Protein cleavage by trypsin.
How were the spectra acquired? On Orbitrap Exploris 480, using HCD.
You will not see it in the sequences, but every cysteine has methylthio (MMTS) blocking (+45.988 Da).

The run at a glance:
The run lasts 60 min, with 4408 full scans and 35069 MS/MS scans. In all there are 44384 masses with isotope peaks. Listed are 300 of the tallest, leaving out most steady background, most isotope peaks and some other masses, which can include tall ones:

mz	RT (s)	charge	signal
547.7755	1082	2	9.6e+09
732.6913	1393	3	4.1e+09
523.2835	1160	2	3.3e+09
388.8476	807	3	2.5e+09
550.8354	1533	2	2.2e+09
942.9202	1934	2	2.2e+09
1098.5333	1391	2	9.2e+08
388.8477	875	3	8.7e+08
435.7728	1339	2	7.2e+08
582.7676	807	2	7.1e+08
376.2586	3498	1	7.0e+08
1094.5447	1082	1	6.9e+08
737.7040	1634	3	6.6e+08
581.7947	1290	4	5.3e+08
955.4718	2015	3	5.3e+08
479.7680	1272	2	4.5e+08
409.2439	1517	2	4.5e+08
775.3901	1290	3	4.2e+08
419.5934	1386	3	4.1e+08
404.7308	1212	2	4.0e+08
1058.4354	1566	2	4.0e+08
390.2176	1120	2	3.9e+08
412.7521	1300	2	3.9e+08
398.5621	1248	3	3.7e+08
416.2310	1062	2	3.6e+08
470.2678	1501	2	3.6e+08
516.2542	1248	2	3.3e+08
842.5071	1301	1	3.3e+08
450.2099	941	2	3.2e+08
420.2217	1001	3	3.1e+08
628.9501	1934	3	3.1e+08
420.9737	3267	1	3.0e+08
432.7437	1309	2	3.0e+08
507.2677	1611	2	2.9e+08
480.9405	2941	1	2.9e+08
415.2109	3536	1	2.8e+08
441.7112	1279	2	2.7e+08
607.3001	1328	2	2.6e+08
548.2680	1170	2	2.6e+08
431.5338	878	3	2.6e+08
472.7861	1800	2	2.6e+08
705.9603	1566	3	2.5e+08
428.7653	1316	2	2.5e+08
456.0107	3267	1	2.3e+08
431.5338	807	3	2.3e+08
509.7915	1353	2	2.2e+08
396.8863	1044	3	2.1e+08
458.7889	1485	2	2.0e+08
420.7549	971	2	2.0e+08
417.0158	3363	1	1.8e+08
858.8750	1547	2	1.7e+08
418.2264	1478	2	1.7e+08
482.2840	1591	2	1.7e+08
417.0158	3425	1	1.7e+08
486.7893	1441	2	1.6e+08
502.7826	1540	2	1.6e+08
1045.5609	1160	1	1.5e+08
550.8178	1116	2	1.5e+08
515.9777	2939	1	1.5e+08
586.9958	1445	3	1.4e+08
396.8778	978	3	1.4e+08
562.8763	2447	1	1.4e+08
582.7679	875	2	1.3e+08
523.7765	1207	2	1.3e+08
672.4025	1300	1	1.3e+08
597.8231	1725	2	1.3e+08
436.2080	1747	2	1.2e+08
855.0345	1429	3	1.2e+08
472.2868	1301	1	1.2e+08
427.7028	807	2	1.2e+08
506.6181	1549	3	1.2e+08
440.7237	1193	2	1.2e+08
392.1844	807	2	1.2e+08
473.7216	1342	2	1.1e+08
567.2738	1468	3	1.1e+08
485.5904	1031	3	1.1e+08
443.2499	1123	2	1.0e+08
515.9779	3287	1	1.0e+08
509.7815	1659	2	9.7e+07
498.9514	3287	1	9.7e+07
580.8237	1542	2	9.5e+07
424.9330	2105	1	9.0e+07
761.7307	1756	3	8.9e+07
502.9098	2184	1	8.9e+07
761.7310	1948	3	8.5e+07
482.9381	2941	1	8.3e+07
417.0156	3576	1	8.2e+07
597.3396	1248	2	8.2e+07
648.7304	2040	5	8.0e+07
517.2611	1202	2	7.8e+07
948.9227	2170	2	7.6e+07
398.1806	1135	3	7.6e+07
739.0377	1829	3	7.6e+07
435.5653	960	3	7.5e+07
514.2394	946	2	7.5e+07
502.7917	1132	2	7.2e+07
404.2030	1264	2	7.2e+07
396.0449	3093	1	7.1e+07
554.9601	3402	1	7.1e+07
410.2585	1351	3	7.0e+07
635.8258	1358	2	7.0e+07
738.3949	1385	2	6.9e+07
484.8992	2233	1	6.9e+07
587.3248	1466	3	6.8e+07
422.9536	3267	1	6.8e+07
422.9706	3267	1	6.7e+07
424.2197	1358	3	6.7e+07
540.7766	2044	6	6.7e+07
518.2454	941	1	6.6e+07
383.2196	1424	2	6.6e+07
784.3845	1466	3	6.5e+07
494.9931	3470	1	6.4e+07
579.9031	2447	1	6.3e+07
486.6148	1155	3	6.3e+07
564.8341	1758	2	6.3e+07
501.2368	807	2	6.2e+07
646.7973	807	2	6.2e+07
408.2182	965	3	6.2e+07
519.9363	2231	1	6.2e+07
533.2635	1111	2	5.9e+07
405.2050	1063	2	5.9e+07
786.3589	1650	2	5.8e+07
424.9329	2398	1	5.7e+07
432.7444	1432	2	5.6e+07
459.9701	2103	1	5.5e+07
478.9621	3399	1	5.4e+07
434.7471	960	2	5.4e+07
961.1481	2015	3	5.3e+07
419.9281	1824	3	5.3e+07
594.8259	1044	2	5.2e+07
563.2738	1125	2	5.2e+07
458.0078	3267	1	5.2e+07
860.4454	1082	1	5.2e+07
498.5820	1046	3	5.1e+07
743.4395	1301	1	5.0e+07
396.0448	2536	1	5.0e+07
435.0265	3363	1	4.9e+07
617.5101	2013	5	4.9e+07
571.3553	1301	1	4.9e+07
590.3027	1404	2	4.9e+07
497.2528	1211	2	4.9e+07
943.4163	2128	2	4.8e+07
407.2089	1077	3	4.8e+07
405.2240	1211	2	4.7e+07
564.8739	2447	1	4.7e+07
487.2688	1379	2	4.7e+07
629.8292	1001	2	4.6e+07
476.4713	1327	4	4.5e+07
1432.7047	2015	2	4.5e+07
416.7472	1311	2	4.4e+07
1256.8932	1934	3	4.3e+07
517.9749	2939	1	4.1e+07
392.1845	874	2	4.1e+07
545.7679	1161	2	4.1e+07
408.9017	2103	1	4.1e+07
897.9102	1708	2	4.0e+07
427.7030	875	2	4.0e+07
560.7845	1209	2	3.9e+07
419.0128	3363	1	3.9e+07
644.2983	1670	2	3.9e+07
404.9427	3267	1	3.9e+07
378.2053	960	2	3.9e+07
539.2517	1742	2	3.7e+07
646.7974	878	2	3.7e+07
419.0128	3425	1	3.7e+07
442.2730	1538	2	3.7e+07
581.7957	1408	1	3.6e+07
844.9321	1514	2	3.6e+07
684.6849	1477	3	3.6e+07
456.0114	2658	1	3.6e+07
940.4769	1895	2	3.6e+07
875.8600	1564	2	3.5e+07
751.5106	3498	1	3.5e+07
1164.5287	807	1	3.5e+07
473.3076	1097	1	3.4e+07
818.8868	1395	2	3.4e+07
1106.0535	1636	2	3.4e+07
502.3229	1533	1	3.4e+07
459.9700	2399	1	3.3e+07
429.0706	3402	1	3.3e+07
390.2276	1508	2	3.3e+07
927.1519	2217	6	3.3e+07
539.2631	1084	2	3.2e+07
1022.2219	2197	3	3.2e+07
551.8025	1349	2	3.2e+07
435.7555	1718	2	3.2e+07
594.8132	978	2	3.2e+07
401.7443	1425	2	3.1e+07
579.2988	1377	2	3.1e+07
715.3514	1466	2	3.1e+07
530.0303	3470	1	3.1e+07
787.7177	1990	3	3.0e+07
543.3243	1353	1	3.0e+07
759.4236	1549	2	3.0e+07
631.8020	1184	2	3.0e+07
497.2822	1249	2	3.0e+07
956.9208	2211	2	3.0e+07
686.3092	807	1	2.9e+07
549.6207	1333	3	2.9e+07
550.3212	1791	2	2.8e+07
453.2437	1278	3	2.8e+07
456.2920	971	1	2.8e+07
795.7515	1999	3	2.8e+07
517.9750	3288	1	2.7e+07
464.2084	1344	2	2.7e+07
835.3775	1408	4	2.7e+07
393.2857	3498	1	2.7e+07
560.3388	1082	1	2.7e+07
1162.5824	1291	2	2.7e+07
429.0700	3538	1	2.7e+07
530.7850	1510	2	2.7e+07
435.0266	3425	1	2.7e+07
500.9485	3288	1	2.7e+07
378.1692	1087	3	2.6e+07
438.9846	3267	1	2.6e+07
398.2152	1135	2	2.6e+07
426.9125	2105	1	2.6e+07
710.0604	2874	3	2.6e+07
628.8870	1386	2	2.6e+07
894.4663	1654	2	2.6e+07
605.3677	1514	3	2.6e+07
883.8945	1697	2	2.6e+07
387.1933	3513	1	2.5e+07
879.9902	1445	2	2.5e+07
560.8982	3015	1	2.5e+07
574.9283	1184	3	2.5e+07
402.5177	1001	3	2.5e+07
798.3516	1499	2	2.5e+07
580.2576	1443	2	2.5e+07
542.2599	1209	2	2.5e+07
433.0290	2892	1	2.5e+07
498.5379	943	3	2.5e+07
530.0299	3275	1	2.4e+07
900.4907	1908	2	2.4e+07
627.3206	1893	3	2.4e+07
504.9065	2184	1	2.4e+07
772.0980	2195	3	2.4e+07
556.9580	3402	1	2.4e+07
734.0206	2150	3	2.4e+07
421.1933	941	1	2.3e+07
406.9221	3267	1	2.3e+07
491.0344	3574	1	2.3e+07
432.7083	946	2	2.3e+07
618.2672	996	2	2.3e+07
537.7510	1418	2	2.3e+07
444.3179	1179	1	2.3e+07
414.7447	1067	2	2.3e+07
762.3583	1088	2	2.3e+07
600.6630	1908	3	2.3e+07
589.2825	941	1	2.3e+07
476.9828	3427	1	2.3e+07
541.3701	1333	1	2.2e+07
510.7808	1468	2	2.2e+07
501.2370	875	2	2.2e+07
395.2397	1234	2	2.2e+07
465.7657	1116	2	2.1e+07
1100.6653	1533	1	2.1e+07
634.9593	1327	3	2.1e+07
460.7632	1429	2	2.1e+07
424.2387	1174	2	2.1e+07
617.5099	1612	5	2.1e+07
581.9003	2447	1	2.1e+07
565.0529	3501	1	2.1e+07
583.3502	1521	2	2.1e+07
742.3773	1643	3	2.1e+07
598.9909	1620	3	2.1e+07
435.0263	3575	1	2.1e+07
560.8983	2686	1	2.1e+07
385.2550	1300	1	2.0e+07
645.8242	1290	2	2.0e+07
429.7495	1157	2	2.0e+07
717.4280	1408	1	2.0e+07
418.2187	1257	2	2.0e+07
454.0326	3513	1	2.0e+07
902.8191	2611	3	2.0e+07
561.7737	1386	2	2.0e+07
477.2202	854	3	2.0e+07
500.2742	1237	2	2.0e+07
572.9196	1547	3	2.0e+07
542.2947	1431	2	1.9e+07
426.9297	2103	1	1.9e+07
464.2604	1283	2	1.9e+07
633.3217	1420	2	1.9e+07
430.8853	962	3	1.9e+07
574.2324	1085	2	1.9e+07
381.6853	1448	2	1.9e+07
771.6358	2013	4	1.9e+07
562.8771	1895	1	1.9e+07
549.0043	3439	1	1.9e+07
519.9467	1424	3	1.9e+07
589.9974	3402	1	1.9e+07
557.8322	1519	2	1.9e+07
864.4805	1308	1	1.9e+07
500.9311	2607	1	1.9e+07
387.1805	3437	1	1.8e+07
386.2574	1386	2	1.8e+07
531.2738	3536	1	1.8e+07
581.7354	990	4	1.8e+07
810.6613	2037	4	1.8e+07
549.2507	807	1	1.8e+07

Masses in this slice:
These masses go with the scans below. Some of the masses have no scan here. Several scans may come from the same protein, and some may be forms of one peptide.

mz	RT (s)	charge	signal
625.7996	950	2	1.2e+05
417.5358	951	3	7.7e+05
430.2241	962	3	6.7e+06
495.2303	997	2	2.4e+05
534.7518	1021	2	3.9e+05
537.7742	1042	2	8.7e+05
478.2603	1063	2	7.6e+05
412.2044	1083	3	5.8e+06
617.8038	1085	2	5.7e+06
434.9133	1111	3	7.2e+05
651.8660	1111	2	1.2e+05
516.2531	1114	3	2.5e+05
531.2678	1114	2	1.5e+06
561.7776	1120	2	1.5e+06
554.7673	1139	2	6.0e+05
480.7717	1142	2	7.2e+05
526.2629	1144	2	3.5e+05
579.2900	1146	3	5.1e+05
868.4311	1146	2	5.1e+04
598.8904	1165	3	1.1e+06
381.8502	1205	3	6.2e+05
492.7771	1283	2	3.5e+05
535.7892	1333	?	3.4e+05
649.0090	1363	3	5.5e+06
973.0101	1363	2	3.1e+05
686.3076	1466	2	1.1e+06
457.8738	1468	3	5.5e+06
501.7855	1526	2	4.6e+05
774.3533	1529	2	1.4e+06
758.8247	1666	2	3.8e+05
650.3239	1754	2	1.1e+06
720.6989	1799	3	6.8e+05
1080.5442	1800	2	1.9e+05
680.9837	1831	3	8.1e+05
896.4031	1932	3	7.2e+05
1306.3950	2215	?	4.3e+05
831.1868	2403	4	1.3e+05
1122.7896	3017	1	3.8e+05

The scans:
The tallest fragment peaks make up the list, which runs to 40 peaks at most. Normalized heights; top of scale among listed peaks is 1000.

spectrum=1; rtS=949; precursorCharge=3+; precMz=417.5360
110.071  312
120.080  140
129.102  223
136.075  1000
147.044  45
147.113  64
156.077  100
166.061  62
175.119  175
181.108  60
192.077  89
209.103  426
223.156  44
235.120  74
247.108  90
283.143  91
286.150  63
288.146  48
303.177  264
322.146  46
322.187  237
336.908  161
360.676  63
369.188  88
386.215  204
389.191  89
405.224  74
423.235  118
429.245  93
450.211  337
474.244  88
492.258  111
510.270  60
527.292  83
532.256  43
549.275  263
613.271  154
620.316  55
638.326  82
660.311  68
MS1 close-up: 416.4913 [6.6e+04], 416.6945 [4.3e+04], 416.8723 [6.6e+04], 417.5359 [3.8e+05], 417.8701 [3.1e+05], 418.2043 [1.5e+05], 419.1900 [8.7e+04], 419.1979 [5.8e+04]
Peaks accounted for:
  175.119 y1
  303.177 y2
  450.211 y3
  613.271 y4
  209.103 b2
  322.187 b3
  423.235 b4
  510.270 b5
  638.326 b6
  286.150 y2-NH3
  386.215 y3-CH4SO
  549.275 y4-CH4SO
  405.224 b4-H2O
  492.258 b5-H2O
  620.316 b6-H2O
  181.108 a2
  110.071 imm(H)
  136.075 imm(Y)
Suggested sequence: AHLTSQYM(+15.99)QR (0.99)

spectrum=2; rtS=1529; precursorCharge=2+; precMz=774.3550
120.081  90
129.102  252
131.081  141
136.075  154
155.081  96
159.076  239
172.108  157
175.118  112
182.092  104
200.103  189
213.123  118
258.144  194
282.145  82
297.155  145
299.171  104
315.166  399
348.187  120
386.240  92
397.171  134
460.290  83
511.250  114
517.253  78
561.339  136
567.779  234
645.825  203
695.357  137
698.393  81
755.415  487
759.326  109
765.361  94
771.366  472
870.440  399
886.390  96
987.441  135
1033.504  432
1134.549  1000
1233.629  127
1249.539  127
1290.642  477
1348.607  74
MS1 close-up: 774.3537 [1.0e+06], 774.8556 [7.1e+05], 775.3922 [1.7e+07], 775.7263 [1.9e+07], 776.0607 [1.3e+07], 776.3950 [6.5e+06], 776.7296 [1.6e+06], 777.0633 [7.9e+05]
Peaks accounted for:
  348.187 y3
  511.250 y4
  771.366 y6
  886.390 y7
  987.441 y8
  1249.539 y10
  1348.607 y11
  200.103 b2
  299.171 b3
  129.102 y1-H2O
  182.092 b2-H2O
  282.145 b3-NH3
  397.171 b4-NH3
  759.326 b7-H2O
  172.108 a2
  120.081 imm(F)
  136.075 imm(Y)
Suggested sequence: QAVDFTDPYYSNK (0.99)

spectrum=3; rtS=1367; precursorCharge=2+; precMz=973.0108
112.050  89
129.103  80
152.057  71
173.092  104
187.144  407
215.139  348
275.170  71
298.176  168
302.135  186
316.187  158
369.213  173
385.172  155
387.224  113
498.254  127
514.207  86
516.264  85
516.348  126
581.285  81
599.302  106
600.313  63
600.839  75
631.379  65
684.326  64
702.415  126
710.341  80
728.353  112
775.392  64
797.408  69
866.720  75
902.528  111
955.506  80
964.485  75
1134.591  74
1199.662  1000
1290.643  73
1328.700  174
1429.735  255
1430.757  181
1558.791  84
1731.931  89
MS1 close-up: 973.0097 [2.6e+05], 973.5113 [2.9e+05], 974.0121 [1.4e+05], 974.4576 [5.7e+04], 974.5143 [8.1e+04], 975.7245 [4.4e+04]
Peaks accounted for:
  275.170 y2
  516.348 y4
  631.379 y5
  702.415 y6
  902.528 y8
  1199.662 y11
  1328.700 y12
  1429.735 y13
  1558.791 y14
  215.139 b2
  316.187 b3
  387.224 b4
  516.264 b5
  129.103 y1-H2O
  298.176 b3-H2O
  369.213 b4-H2O
  498.254 b5-H2O
  599.302 b6-H2O
  728.353 b7-H2O
  187.144 a2
  964.485 p-NH3^2
  173.092 int(TA)
  302.135 int(TAE)
Suggested sequence: TITAETEPAETVADLKQK (0.99)

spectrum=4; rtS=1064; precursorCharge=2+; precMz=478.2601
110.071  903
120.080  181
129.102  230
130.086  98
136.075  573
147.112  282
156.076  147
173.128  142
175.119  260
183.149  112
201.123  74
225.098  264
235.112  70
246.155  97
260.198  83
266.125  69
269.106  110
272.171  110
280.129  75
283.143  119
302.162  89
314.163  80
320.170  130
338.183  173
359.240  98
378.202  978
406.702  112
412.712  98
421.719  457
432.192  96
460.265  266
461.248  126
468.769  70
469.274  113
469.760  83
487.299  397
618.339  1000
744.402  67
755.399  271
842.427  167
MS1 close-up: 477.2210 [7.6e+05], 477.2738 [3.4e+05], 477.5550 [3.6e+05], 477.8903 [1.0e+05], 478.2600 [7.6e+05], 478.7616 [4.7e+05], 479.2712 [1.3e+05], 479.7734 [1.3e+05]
Peaks accounted for:
  175.119 y1
  246.155 y2
  359.240 y3
  487.299 y4
  618.339 y5
  755.399 y6
  378.202 y6^2
  842.427 y7
  421.719 y7^2
  201.123 b2
  338.183 b3
  235.112 b4^2
  412.712 y7-H2O^2
  320.170 b3-H2O
  173.128 a2
  225.098 int(SH)
  269.106 int(HM)
  110.071 imm(H)
Suggested sequence: LSHMQLAR (0.99)

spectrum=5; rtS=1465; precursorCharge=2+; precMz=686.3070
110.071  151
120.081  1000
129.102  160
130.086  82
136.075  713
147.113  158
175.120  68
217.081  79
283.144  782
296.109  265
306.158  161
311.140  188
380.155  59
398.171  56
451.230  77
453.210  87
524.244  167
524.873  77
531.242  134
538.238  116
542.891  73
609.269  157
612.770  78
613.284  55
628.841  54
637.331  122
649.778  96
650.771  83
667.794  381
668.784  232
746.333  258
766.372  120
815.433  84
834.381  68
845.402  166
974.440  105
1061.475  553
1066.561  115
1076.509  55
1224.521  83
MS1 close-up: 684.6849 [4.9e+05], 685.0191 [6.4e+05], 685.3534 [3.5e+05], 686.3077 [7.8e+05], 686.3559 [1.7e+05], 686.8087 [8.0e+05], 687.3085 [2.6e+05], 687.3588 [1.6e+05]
Peaks accounted for:
  147.113 y1
  296.109 y2
  538.238 y4
  609.269 y5
  746.333 y6
  845.402 y7
  974.440 y8
  1061.475 y9
  531.242 y9^2
  1224.521 y10
  612.770 y10^2
  311.140 b2
  398.171 b3
  834.381 b7
  1076.509 b9
  129.102 y1-H2O
  130.086 y1-NH3
  380.155 b3-H2O
  283.144 a2
  217.081 int(SE)
  451.230 int(HALE)
  453.210 int(SEVH)
  110.071 imm(H)
  120.081 imm(F)
  136.075 imm(Y)
Suggested sequence: FYSEVHALECK (0.99)

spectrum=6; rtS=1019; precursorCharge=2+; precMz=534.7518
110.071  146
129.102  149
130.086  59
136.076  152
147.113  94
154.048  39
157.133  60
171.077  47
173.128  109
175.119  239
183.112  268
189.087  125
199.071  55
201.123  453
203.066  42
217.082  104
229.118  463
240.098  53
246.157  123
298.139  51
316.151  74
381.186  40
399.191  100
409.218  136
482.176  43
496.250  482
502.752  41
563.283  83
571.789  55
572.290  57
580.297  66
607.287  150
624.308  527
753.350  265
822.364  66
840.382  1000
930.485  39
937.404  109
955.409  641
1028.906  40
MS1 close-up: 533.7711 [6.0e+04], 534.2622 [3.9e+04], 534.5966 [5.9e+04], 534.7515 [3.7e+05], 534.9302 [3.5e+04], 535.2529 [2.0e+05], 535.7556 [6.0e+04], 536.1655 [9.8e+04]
Peaks accounted for:
  175.119 y1
  246.157 y2
  409.218 y3
  496.250 y4
  624.308 y5
  753.350 y6
  840.382 y7
  955.409 y8
  229.118 b2
  316.151 b3
  607.287 y5-NH3
  822.364 y7-H2O
  937.404 y8-H2O
  298.139 b3-H2O
  201.123 a2
  189.087 int(SE-CO)
  199.071 int(SE-H2O)
  203.066 int(DS)
  217.082 int(SE)
  136.076 imm(Y)
Suggested sequence: LDSEQSYAR (0.99)

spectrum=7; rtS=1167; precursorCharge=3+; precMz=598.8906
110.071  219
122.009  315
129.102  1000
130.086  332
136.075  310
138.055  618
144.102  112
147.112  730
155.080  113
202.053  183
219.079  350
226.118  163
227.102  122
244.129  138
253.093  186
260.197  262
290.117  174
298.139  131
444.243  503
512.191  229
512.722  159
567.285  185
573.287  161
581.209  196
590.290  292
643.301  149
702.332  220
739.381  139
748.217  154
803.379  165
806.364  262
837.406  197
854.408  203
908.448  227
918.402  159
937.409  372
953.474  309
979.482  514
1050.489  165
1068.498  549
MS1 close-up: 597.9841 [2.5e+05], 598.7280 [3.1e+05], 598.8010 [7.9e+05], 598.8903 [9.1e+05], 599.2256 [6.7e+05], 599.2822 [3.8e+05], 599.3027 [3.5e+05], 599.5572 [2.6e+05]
Peaks accounted for:
  147.112 y1
  444.243 y4
  573.287 y5
  702.332 y6
  803.379 y7
  918.402 y8
  253.093 b2
  512.191 b5
  748.217 b7
  129.102 y1-H2O
  130.086 y1-NH3
  581.209 b6-H2O
  298.139 int(EPA)
  110.071 imm(H)
Suggested sequence: HDMGASCEDTEEPAEK (0.99)
Probably co-isolated: KDVDNAYMIK (2+, m/z 598.80): b2 244.129, y2 260.197, b6 643.301, y6 739.381, b7 806.364, y7 854.408, b8 937.409, y8 953.474, b9 1050.489, y9 1068.498

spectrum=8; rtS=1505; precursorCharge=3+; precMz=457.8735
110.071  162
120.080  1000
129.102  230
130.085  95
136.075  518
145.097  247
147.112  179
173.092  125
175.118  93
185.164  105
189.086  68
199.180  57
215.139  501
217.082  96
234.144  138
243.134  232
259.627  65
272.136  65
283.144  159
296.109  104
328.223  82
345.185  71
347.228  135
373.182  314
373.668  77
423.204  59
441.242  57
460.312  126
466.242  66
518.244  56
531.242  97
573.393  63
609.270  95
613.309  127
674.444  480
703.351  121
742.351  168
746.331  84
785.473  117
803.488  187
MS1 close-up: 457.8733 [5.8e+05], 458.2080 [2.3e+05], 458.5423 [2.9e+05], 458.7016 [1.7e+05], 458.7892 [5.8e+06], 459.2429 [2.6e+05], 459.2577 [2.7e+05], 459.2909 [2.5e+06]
Same neutral mass as scan 5, in a different charge state. The peaks in common include scan 5's y1, y2, y5, y6 and y9^2.
Peaks accounted for:
  147.112 y1
  296.109 y2
  609.270 y5
  746.331 y6
  373.668 y6^2
  423.204 y7^2
  531.242 y9^2
  129.102 y1-H2O
  130.085 y1-NH3
  283.144 a2
  110.071 imm(H)
  120.080 imm(F)
  136.075 imm(Y)
Suggested sequence: FYSEVHALECK (0.99)

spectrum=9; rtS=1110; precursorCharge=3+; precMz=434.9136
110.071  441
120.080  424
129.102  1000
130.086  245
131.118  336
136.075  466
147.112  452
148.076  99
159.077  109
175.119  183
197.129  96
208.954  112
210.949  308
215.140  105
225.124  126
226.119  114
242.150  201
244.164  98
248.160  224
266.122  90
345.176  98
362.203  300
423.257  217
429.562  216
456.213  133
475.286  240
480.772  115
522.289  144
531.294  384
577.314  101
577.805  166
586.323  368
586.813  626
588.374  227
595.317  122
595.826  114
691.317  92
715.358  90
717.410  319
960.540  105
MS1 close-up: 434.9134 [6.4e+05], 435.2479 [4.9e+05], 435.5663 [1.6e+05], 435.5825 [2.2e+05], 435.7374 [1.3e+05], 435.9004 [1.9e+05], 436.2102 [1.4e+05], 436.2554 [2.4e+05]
Peaks accounted for:
  147.112 y1
  248.160 y2
  362.203 y3
  475.286 y4
  588.374 y5
  717.410 y6
  423.257 y7^2
  960.540 y8
  480.772 y8^2
  531.294 y9^2
  595.317 y10^2
  242.150 b2
  586.323 b5
  715.358 b6
  129.102 y1-H2O
  130.086 y1-NH3
  345.176 y3-NH3
  522.289 y9-H2O^2
  586.813 y10-NH3^2
  225.124 b2-NH3
Suggested sequence: IQTDKELINTK (0.99)

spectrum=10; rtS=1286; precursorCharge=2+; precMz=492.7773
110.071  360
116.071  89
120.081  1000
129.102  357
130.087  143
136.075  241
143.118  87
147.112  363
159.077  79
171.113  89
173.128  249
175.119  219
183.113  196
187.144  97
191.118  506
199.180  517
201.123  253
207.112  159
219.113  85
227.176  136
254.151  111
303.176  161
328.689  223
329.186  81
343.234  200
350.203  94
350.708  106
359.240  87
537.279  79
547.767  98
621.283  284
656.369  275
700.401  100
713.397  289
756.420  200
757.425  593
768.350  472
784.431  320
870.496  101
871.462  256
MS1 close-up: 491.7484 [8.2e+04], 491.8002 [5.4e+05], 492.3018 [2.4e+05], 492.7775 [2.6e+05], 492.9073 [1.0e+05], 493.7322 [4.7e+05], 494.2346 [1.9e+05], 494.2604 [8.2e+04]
Peaks accounted for:
  175.119 y1
  359.240 y3
  656.369 y6
  328.689 y6^2
  713.397 y7
  784.431 y8
  871.462 y9
  201.123 b2
  183.113 b2-H2O
  254.151 b3-H2O
  173.128 a2
Suggested sequence: LSAGPAEALR (0.99)

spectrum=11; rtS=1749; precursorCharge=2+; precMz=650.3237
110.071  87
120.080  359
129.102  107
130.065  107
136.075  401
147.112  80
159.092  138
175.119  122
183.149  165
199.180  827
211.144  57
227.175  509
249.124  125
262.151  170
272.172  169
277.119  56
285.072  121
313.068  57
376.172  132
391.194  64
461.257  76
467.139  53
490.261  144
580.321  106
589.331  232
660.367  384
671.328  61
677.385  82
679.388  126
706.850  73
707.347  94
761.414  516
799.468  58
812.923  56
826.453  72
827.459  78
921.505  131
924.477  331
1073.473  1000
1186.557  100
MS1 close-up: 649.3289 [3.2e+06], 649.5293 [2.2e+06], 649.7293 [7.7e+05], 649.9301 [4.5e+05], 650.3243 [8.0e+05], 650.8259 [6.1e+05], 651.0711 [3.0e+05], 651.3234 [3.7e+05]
Peaks accounted for:
  175.119 y1
  262.151 y2
  391.194 y3
  490.261 y4
  589.331 y5
  660.367 y6
  761.414 y7
  924.477 y8
  1073.473 y9
  1186.557 y10
  227.175 b2
  376.172 b3
  199.180 a2
  285.072 int(CY-CO)
  313.068 int(CY)
  136.075 imm(Y)
Suggested sequence: LLCYTAVVESR (0.99)

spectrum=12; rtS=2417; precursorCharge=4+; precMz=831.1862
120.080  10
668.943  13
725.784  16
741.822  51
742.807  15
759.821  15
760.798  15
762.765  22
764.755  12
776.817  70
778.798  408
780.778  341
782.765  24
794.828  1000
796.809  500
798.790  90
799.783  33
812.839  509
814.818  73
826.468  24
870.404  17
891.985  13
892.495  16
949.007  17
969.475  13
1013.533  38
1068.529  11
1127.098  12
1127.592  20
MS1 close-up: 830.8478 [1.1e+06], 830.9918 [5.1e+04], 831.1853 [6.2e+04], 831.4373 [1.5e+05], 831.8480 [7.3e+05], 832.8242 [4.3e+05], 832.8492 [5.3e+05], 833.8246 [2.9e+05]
Peaks accounted for:
  870.404 y8
  969.475 y9
  1068.529 y10
  826.468 b14^2
  891.985 b15^2
  949.007 b16^2
  1013.533 b17^2
  1127.098 b19^2
  120.080 imm(F)
  1127.592 b19^2 isotope
Suggested sequence: LIDRPIRPLFPEGFMNEVQVVCTVVSTSK via the M+1 peak (0.90)

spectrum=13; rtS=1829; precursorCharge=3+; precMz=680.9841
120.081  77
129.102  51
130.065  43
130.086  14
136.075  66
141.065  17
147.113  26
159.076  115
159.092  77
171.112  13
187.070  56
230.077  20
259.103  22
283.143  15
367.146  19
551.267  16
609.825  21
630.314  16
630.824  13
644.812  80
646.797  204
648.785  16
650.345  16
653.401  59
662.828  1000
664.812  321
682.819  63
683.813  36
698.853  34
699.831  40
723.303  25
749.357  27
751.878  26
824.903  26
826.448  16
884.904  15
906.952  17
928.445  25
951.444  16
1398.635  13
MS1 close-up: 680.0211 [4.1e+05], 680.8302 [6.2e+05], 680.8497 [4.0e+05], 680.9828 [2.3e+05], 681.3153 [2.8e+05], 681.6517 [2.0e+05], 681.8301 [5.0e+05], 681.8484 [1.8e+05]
Peaks accounted for:
  147.113 y1
  367.146 y3
  551.267 y5
  1398.635 y13
  749.357 y14^2
  187.070 b2
  129.102 y1-H2O
  130.086 y1-NH3
  159.076 a2
  120.081 imm(F)
Suggested sequence: DASGNVVGFDKDIGDALCAK (0.90)

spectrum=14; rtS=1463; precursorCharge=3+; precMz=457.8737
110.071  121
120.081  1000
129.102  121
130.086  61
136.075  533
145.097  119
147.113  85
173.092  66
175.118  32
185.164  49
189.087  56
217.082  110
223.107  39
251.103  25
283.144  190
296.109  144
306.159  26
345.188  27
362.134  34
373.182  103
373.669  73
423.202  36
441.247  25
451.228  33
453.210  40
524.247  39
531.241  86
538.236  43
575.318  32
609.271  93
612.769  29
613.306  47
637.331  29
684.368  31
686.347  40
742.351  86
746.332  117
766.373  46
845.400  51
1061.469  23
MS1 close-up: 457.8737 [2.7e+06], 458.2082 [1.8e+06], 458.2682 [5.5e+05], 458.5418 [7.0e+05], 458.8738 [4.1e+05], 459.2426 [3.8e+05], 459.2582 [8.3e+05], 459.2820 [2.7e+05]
Same neutral mass as scan 5, in a different charge state and at about the same time. Recurring here: scan 5's y2, y4, y5, y6, y7, y9, y9^2 and y10^2.
Peaks accounted for:
  147.113 y1
  296.109 y2
  538.236 y4
  609.271 y5
  746.332 y6
  373.669 y6^2
  845.400 y7
  423.202 y7^2
  1061.469 y9
  531.241 y9^2
  612.769 y10^2
  129.102 y1-H2O
  130.086 y1-NH3
  283.144 a2
  189.087 int(SE-CO)
  217.082 int(SE)
  223.107 int(YS-CO)
  251.103 int(YS)
  451.228 int(HALE)
  453.210 int(SEVH)
  110.071 imm(H)
  120.081 imm(F)
  136.075 imm(Y)
Suggested sequence: FYSEVHALECK (0.99)

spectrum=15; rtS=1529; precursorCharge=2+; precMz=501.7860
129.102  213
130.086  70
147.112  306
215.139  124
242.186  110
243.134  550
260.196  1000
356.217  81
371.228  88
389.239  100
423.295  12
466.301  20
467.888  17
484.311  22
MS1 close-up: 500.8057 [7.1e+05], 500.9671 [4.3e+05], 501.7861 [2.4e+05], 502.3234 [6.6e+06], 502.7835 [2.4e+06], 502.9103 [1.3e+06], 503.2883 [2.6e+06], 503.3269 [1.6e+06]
Peaks accounted for:
  147.112 y1
  130.086 y1-NH3
  129.102 a2
Suggested sequence: GVMLAVDAVK (0.60)

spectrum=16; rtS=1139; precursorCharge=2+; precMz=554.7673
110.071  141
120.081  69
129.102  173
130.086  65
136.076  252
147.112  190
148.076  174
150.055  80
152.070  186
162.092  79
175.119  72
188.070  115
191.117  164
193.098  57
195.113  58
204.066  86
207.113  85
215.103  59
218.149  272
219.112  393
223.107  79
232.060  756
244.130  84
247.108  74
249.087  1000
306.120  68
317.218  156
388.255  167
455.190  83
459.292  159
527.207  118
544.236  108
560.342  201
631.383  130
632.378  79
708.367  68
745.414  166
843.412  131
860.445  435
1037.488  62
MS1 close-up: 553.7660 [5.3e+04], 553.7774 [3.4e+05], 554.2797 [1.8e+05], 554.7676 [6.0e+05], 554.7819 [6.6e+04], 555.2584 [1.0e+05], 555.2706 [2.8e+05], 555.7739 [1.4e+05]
Peaks accounted for:
  147.112 y1
  218.149 y2
  708.367 y8
  215.103 b2
  129.102 y1-H2O
  130.086 y1-NH3
  244.130 a3
  120.081 imm(F)
Suggested sequence: VDGEAFAGGSAK (0.90)

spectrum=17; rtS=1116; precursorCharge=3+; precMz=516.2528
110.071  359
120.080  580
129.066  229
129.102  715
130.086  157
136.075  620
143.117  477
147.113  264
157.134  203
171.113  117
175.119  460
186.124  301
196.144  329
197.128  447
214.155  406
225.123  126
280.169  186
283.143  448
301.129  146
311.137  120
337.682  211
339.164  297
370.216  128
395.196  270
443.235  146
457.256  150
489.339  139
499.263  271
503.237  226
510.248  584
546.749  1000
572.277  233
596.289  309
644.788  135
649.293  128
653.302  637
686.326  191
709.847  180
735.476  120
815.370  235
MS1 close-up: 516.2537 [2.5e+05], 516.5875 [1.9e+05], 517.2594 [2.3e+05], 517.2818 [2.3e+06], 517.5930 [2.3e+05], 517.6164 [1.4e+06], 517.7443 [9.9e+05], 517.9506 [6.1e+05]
Peaks accounted for:
  175.119 y1
  280.169 y4^2
  337.682 y5^2
  395.196 y6^2
  503.237 y8^2
  546.749 y9^2
  596.289 y10^2
  653.302 y11^2
  709.847 y12^2
  644.788 y11-NH3^2
  225.123 b2-NH3
  339.164 b3-NH3
  214.155 a2
  510.248 p-H2O^3
Suggested sequence: QLNVSTDDDEVRR (0.99)

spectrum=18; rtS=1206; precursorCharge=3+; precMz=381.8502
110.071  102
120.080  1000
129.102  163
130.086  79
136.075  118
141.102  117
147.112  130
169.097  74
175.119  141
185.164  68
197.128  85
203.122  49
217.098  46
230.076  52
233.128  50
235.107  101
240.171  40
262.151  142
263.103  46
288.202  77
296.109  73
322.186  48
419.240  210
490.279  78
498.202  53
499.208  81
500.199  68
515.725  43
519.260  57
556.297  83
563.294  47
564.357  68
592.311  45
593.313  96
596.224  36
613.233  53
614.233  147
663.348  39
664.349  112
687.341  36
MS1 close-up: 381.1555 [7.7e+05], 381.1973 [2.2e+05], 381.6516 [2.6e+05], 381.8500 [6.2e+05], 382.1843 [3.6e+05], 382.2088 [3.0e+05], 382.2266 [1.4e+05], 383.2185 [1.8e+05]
Peaks accounted for:
  175.119 y1
  322.186 y2
  419.240 y3
  556.297 y4
  687.341 y5
  515.725 y8^2
  230.076 int(DN)
  110.071 imm(H)
  120.080 imm(F)
Suggested sequence: LDNNMHPFR (0.99)

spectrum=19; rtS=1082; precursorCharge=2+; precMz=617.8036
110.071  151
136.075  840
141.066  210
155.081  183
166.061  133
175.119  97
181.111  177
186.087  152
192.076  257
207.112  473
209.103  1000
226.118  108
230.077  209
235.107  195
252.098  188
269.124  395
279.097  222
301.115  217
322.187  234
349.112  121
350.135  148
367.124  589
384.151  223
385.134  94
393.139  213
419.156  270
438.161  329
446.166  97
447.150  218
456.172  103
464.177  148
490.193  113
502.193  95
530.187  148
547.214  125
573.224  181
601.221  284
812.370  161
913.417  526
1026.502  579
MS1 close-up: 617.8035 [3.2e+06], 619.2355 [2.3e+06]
Relative to scan 1, the neutral mass is about 15.99 Da lighter. Recurring here: scan 1's b2, b3 and y1.
Peaks accounted for:
  175.119 y1
  812.370 y6
  913.417 y7
  1026.502 y8
  209.103 b2
  322.187 b3
  110.071 imm(H)
  136.075 imm(Y)
Suggested sequence: AHLTSQYMQR (0.90)

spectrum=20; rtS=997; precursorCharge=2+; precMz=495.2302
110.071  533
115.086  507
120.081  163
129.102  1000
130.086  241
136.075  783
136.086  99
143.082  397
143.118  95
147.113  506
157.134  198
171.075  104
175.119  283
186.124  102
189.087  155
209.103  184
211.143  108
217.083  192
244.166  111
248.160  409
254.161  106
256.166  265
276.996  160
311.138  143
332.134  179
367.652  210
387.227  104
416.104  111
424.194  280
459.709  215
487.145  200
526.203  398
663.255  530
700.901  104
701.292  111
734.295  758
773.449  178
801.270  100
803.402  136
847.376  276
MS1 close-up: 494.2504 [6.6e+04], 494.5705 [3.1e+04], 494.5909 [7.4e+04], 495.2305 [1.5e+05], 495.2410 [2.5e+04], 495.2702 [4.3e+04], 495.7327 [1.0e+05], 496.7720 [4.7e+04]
Peaks accounted for:
  147.113 y1
  248.160 y2
  526.203 y4
  663.255 y5
  332.134 y5^2
  734.295 y6
  367.652 y6^2
  847.376 y7
  424.194 y7^2
  459.709 y8^2
  143.082 b2
  256.166 b3
  129.102 y1-H2O
  130.086 y1-NH3
  115.086 a2
  209.103 int(AH)
  416.104 int(HCE)
  487.145 int(AHCE)
  110.071 imm(H)
Suggested sequence: AAIAHCETK (0.99)

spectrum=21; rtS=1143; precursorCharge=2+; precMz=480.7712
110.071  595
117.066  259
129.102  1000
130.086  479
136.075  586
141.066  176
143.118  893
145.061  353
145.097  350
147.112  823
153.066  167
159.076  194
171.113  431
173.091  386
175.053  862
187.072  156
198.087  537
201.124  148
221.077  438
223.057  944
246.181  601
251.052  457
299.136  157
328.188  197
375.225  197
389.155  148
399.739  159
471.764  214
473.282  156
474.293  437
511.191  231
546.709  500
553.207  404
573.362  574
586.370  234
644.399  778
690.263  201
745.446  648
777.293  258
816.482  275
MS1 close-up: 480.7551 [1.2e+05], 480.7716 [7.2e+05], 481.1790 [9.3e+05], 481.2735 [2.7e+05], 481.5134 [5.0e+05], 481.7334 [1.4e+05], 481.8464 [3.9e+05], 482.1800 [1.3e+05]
Peaks accounted for:
  147.112 y1
  246.181 y2
  375.225 y3
  474.293 y4
  573.362 y5
  644.399 y6
  745.446 y7
  816.482 y8
  145.061 b2
  129.102 y1-H2O
  130.086 y1-NH3
  399.739 y8-H2O^2
  198.087 b3-H2O
  299.136 b4-H2O
  117.066 a2
  471.764 p-H2O^2
  328.188 int(VVE)
Suggested sequence: GSATAVVEVK (0.99)

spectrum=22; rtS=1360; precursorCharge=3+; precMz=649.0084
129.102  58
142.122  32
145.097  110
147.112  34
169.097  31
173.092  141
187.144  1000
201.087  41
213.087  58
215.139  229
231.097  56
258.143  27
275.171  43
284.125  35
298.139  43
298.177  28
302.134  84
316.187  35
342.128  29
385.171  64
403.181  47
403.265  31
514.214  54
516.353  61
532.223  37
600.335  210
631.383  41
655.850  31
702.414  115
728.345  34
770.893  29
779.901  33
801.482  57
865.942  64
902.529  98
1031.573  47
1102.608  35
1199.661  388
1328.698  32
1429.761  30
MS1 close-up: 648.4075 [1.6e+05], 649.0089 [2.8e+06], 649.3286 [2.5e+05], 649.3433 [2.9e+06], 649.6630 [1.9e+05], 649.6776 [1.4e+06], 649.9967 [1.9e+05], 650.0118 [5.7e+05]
Same neutral mass as scan 3, at another charge and at about the same time. Recurring here: that scan's b3, y2, y4, y6, y8, y11, y12 and y13.
Peaks accounted for:
  147.112 y1
  275.171 y2
  403.265 y3
  516.353 y4
  702.414 y6
  801.482 y7
  902.529 y8
  1031.573 y9
  1102.608 y10
  1199.661 y11
  600.335 y11^2
  1328.698 y12
  1429.761 y13
  779.901 y14^2
  865.942 y16^2
  215.139 b2
  316.187 b3
  129.102 y1-H2O
  258.143 y2-NH3
  655.850 y12-H2O^2
  770.893 y14-H2O^2
  298.177 b3-H2O
  728.345 b7-H2O
  187.144 a2
  145.097 int(TA-CO)
  169.097 int(PA)
  173.092 int(TA)
  201.087 int(AE)
  213.087 int(ET-H2O)
  231.097 int(ET)
  284.125 int(TAE-H2O)
  298.139 int(EPA)
  302.134 int(TAE)
  403.181 int(TAET)
Suggested sequence: TITAETEPAETVADLKQK (0.99)

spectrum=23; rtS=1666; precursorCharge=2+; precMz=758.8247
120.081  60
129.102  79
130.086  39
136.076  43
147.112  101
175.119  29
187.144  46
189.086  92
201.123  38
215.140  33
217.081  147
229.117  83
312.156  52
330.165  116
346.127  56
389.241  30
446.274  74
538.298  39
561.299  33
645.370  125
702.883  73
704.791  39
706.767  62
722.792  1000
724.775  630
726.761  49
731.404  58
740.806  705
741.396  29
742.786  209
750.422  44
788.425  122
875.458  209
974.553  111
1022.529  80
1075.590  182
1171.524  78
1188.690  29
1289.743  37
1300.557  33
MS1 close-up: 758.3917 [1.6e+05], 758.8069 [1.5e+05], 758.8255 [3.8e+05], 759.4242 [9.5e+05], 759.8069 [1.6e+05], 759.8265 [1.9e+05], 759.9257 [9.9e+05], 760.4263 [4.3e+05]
Peaks accounted for:
  175.119 y1
  446.274 y4
  561.299 y5
  731.404 y7
  788.425 y8
  875.458 y9
  1022.529 y10
  1171.524 y11
  1300.557 y12
  217.081 b2
  346.127 b3
  189.086 a2
  120.081 imm(F)
Suggested sequence: SEECFSGGLDGTIR (0.99)
Probably co-isolated: IDTLTSQLKELEK (2+, m/z 759.42): y1 147.112, b2 229.117, b3 330.165, y3 389.241, y8 974.553, y10 1188.690

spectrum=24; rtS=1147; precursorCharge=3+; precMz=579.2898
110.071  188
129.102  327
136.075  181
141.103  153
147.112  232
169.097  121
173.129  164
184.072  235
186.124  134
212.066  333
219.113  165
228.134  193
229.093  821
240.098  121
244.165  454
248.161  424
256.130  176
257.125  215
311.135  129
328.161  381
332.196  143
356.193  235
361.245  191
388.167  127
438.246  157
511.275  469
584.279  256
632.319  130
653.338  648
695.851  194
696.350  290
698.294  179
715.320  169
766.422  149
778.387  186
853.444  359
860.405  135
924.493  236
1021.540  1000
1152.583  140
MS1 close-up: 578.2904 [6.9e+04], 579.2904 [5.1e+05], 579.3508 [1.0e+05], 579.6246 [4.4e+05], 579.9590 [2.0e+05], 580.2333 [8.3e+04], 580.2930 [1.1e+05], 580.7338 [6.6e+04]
Peaks accounted for:
  147.112 y1
  244.165 y2
  438.246 y4
  653.338 y6
  766.422 y7
  853.444 y8
  924.493 y9
  1021.540 y10
  511.275 y10^2
  1152.583 y11
  229.093 b2
  328.161 b3
  584.279 b5
  715.320 b6
  129.102 y1-H2O
  695.851 y13-H2O^2
  212.066 b2-NH3
  311.135 b3-NH3
  698.294 b6-NH3
  141.103 int(PA-CO)
  169.097 int(PA)
  228.134 int(VQ)
  256.130 int(PAS)
  257.125 int(QQ)
  356.193 int(VQQ)
  388.167 int(QQM)
  110.071 imm(H)
  696.350 y13-H2O^2 isotope
Suggested sequence: NNVQQMPASLSQGHPK (0.99)

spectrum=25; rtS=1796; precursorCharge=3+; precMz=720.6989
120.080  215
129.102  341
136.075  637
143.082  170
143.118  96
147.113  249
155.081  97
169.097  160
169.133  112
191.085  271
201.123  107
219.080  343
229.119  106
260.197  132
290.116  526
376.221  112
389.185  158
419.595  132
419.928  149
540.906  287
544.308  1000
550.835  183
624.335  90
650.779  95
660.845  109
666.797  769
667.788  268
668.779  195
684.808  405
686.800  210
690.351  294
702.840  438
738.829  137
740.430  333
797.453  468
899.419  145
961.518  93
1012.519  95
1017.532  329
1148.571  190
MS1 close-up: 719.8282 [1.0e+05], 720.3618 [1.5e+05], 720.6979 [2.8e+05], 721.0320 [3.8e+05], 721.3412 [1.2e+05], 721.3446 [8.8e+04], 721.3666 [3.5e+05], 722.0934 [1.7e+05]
Peaks accounted for:
  147.113 y1
  376.221 y3
  544.308 y5
  740.430 y7
  797.453 y8
  1017.532 y10
  1148.571 y11
  219.080 b2
  290.116 b3
  389.185 b4
  899.419 b10
  1012.519 b11
  129.102 y1-H2O
  191.085 a2
  155.081 int(GP)
  169.097 int(PA)
  136.075 imm(Y)
Suggested sequence: SMAVAGVDPAIMGYGPVPATQK (0.99)

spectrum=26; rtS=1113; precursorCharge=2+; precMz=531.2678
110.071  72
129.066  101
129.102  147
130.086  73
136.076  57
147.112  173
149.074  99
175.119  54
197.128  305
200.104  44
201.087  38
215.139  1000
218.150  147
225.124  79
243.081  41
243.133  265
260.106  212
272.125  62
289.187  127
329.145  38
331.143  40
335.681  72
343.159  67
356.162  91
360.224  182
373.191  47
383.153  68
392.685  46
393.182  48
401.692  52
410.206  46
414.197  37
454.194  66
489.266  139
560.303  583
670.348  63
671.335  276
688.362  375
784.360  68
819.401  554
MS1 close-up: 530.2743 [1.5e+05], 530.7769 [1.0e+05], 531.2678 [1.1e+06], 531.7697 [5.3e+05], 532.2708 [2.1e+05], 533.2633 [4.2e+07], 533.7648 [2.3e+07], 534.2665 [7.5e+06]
Peaks accounted for:
  147.112 y1
  218.150 y2
  289.187 y3
  360.224 y4
  489.266 y5
  560.303 y6
  688.362 y7
  819.401 y8
  410.206 y8^2
  243.133 b2
  129.102 y1-H2O
  130.086 y1-NH3
  670.348 y7-H2O
  671.335 y7-NH3
  335.681 y7-H2O^2
  401.692 y8-NH3^2
  225.124 b2-H2O
  356.162 b3-H2O
  215.139 a2
  200.104 int(QA)
  201.087 int(AE)
  260.106 int(MQ)
  272.125 int(AEA)
  329.145 int(QAE)
  331.143 int(MQA)
  343.159 int(AEAA)
  373.191 int(IMQ)
Suggested sequence: EIMQAEAAAK (0.99)

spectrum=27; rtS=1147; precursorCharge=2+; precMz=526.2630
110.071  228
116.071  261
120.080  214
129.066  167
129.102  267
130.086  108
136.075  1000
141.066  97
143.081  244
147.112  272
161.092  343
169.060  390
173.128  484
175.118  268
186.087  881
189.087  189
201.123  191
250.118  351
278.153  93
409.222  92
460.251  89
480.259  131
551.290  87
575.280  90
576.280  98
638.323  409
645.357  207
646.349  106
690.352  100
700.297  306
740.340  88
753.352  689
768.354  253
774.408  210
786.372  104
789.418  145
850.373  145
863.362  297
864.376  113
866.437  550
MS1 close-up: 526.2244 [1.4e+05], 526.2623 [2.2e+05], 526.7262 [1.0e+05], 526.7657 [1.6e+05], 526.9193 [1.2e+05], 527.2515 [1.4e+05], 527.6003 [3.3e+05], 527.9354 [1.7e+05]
Peaks accounted for:
  175.118 y1
  409.222 y3
  480.259 y4
  551.290 y5
  638.323 y6
  753.352 y7
  866.437 y8
  186.087 b2
  169.060 b2-NH3
  143.081 int(AA)
  136.075 imm(Y)
Suggested sequence: GQIDSAAAYR (0.99)

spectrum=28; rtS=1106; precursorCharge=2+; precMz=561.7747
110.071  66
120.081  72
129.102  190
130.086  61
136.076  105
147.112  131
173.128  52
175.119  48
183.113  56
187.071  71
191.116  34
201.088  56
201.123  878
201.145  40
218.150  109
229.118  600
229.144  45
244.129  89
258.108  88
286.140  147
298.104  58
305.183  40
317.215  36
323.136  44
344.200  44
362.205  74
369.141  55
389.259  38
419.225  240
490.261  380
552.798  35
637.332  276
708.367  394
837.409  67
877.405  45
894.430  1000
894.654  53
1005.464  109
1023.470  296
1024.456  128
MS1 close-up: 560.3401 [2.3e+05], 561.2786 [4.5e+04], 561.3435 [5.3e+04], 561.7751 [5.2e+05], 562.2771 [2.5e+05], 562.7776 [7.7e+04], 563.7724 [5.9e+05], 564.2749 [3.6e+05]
Peaks accounted for: no ion series assigned
Suggested sequence: no peptide assigned

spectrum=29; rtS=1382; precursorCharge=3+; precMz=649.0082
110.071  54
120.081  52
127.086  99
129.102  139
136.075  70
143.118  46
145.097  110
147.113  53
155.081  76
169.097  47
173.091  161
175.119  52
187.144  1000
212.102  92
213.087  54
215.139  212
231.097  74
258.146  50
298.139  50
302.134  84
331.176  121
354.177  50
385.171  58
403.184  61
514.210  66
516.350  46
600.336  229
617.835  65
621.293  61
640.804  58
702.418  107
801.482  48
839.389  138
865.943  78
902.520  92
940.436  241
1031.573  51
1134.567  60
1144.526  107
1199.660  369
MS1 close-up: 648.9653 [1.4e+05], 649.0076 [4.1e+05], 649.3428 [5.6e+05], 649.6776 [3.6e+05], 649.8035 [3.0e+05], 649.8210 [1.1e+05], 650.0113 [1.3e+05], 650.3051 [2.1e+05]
The same precursor as scan 22 and at about the same time. Recurring here: scan 22's y1, y4, y6, y7, y9, y11, y11^2 and y16^2.
Peaks accounted for:
  147.113 y1
  516.350 y4
  702.418 y6
  801.482 y7
  1031.573 y9
  1199.660 y11
  600.336 y11^2
  865.943 y16^2
  215.139 b2
  1144.526 b11
  129.102 y1-H2O
  258.146 y2-NH3
  187.144 a2
  145.097 int(TA-CO)
  155.081 int(TA-H2O)
  169.097 int(PA)
  173.091 int(TA)
  213.087 int(ET-H2O)
  231.097 int(ET)
  298.139 int(EPA)
  302.134 int(TAE)
  403.184 int(TAET)
Suggested sequence: TITAETEPAETVADLKQK (0.90)

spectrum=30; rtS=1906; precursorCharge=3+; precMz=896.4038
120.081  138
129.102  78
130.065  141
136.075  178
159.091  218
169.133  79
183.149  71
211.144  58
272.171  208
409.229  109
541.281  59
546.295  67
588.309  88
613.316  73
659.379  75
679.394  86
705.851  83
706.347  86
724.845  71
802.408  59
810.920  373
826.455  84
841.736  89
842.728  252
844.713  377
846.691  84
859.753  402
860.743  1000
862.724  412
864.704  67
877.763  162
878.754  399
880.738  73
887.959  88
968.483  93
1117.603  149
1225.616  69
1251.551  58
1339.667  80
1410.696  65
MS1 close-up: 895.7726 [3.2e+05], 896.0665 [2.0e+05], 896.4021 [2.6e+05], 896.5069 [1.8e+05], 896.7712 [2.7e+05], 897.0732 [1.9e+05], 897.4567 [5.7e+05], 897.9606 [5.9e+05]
Peaks accounted for:
  1251.551 y10
  129.102 y1-H2O
  136.075 imm(Y)
  159.091 imm(W)
Suggested sequence: GYKEEESTWEPVENLDCEELIK via the M+1 peak (0.55)

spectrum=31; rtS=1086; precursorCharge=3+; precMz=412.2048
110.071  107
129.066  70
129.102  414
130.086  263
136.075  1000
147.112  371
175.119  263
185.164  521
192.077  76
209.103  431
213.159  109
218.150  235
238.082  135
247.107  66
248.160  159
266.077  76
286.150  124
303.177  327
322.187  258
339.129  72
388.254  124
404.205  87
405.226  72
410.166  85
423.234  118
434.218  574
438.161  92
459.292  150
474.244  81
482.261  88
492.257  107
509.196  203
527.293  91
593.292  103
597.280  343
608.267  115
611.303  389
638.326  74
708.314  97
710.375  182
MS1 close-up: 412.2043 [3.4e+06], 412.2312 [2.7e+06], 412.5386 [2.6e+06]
The same neutral mass as scan 19, in a different charge state and at about the same time. Recurring here: scan 19's b2, b3 and y1.
Peaks accounted for:
  175.119 y1
  303.177 y2
  434.218 y3
  597.280 y4
  209.103 b2
  322.187 b3
  423.234 b4
  638.326 b6
  286.150 y2-NH3
  708.314 y5-NH3
  405.226 b4-H2O
  492.257 b5-H2O
  110.071 imm(H)
  136.075 imm(Y)
Suggested sequence: AHLTSQYMQR (0.99)

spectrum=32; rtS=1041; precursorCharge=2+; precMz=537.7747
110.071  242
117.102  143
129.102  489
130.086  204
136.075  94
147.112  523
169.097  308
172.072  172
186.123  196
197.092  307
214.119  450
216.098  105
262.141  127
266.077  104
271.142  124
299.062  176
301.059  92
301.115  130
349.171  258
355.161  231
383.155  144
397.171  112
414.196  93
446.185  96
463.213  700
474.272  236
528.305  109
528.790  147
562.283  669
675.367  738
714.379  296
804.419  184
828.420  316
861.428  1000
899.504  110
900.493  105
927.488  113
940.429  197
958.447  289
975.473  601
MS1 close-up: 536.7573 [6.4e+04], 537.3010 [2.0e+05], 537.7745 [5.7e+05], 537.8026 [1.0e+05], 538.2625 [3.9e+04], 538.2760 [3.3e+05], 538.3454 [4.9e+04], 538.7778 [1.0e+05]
Peaks accounted for:
  147.112 y1
  262.141 y2
  349.171 y3
  463.213 y4
  562.283 y5
  675.367 y6
  804.419 y7
  861.428 y8
  975.473 y9
  214.119 b2
  271.142 b3
  129.102 y1-H2O
  130.086 y1-NH3
  446.185 y4-NH3
  958.447 y9-NH3
  197.092 b2-NH3
  383.155 b4-NH3
  186.123 a2
  172.072 int(NG)
  301.115 int(NGE)
  414.196 int(NGEL)
Suggested sequence: VNGELVNSDK (0.99)

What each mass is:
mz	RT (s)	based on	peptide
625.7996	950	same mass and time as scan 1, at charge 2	AHLTSQYM(+15.99)QR
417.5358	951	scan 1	AHLTSQYM(+15.99)QR
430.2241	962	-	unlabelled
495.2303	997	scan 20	AAIAHCETK
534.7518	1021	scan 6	LDSEQSYAR
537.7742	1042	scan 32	VNGELVNSDK
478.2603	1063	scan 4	LSHMQLAR
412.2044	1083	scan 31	AHLTSQYMQR
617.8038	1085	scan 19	AHLTSQYMQR
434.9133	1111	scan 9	IQTDKELINTK
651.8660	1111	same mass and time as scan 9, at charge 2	IQTDKELINTK
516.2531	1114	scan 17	QLNVSTDDDEVRR
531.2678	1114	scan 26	EIMQAEAAAK
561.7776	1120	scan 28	unlabelled
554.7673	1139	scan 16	VDGEAFAGGSAK
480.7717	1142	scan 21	GSATAVVEVK
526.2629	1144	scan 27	GQIDSAAAYR
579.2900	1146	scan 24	NNVQQMPASLSQGHPK
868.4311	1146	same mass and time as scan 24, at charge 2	NNVQQMPASLSQGHPK
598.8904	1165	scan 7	HDMGASCEDTEEPAEK
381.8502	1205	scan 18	LDNNMHPFR
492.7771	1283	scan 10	LSAGPAEALR
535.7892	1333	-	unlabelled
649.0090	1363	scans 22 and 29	TITAETEPAETVADLKQK
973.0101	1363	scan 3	TITAETEPAETVADLKQK
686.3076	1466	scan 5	FYSEVHALECK
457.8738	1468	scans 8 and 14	FYSEVHALECK
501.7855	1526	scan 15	GVMLAVDAVK (uncertain)
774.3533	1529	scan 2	QAVDFTDPYYSNK
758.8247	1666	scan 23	SEECFSGGLDGTIR
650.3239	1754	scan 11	LLCYTAVVESR
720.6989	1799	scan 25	SMAVAGVDPAIMGYGPVPATQK
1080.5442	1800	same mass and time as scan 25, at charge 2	SMAVAGVDPAIMGYGPVPATQK
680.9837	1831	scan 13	DASGNVVGFDKDIGDALCAK
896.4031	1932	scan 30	GYKEEESTWEPVENLDCEELIK via the M+1 peak (uncertain)
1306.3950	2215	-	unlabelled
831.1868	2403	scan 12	LIDRPIRPLFPEGFMNEVQVVCTVVSTSK via the M+1 peak
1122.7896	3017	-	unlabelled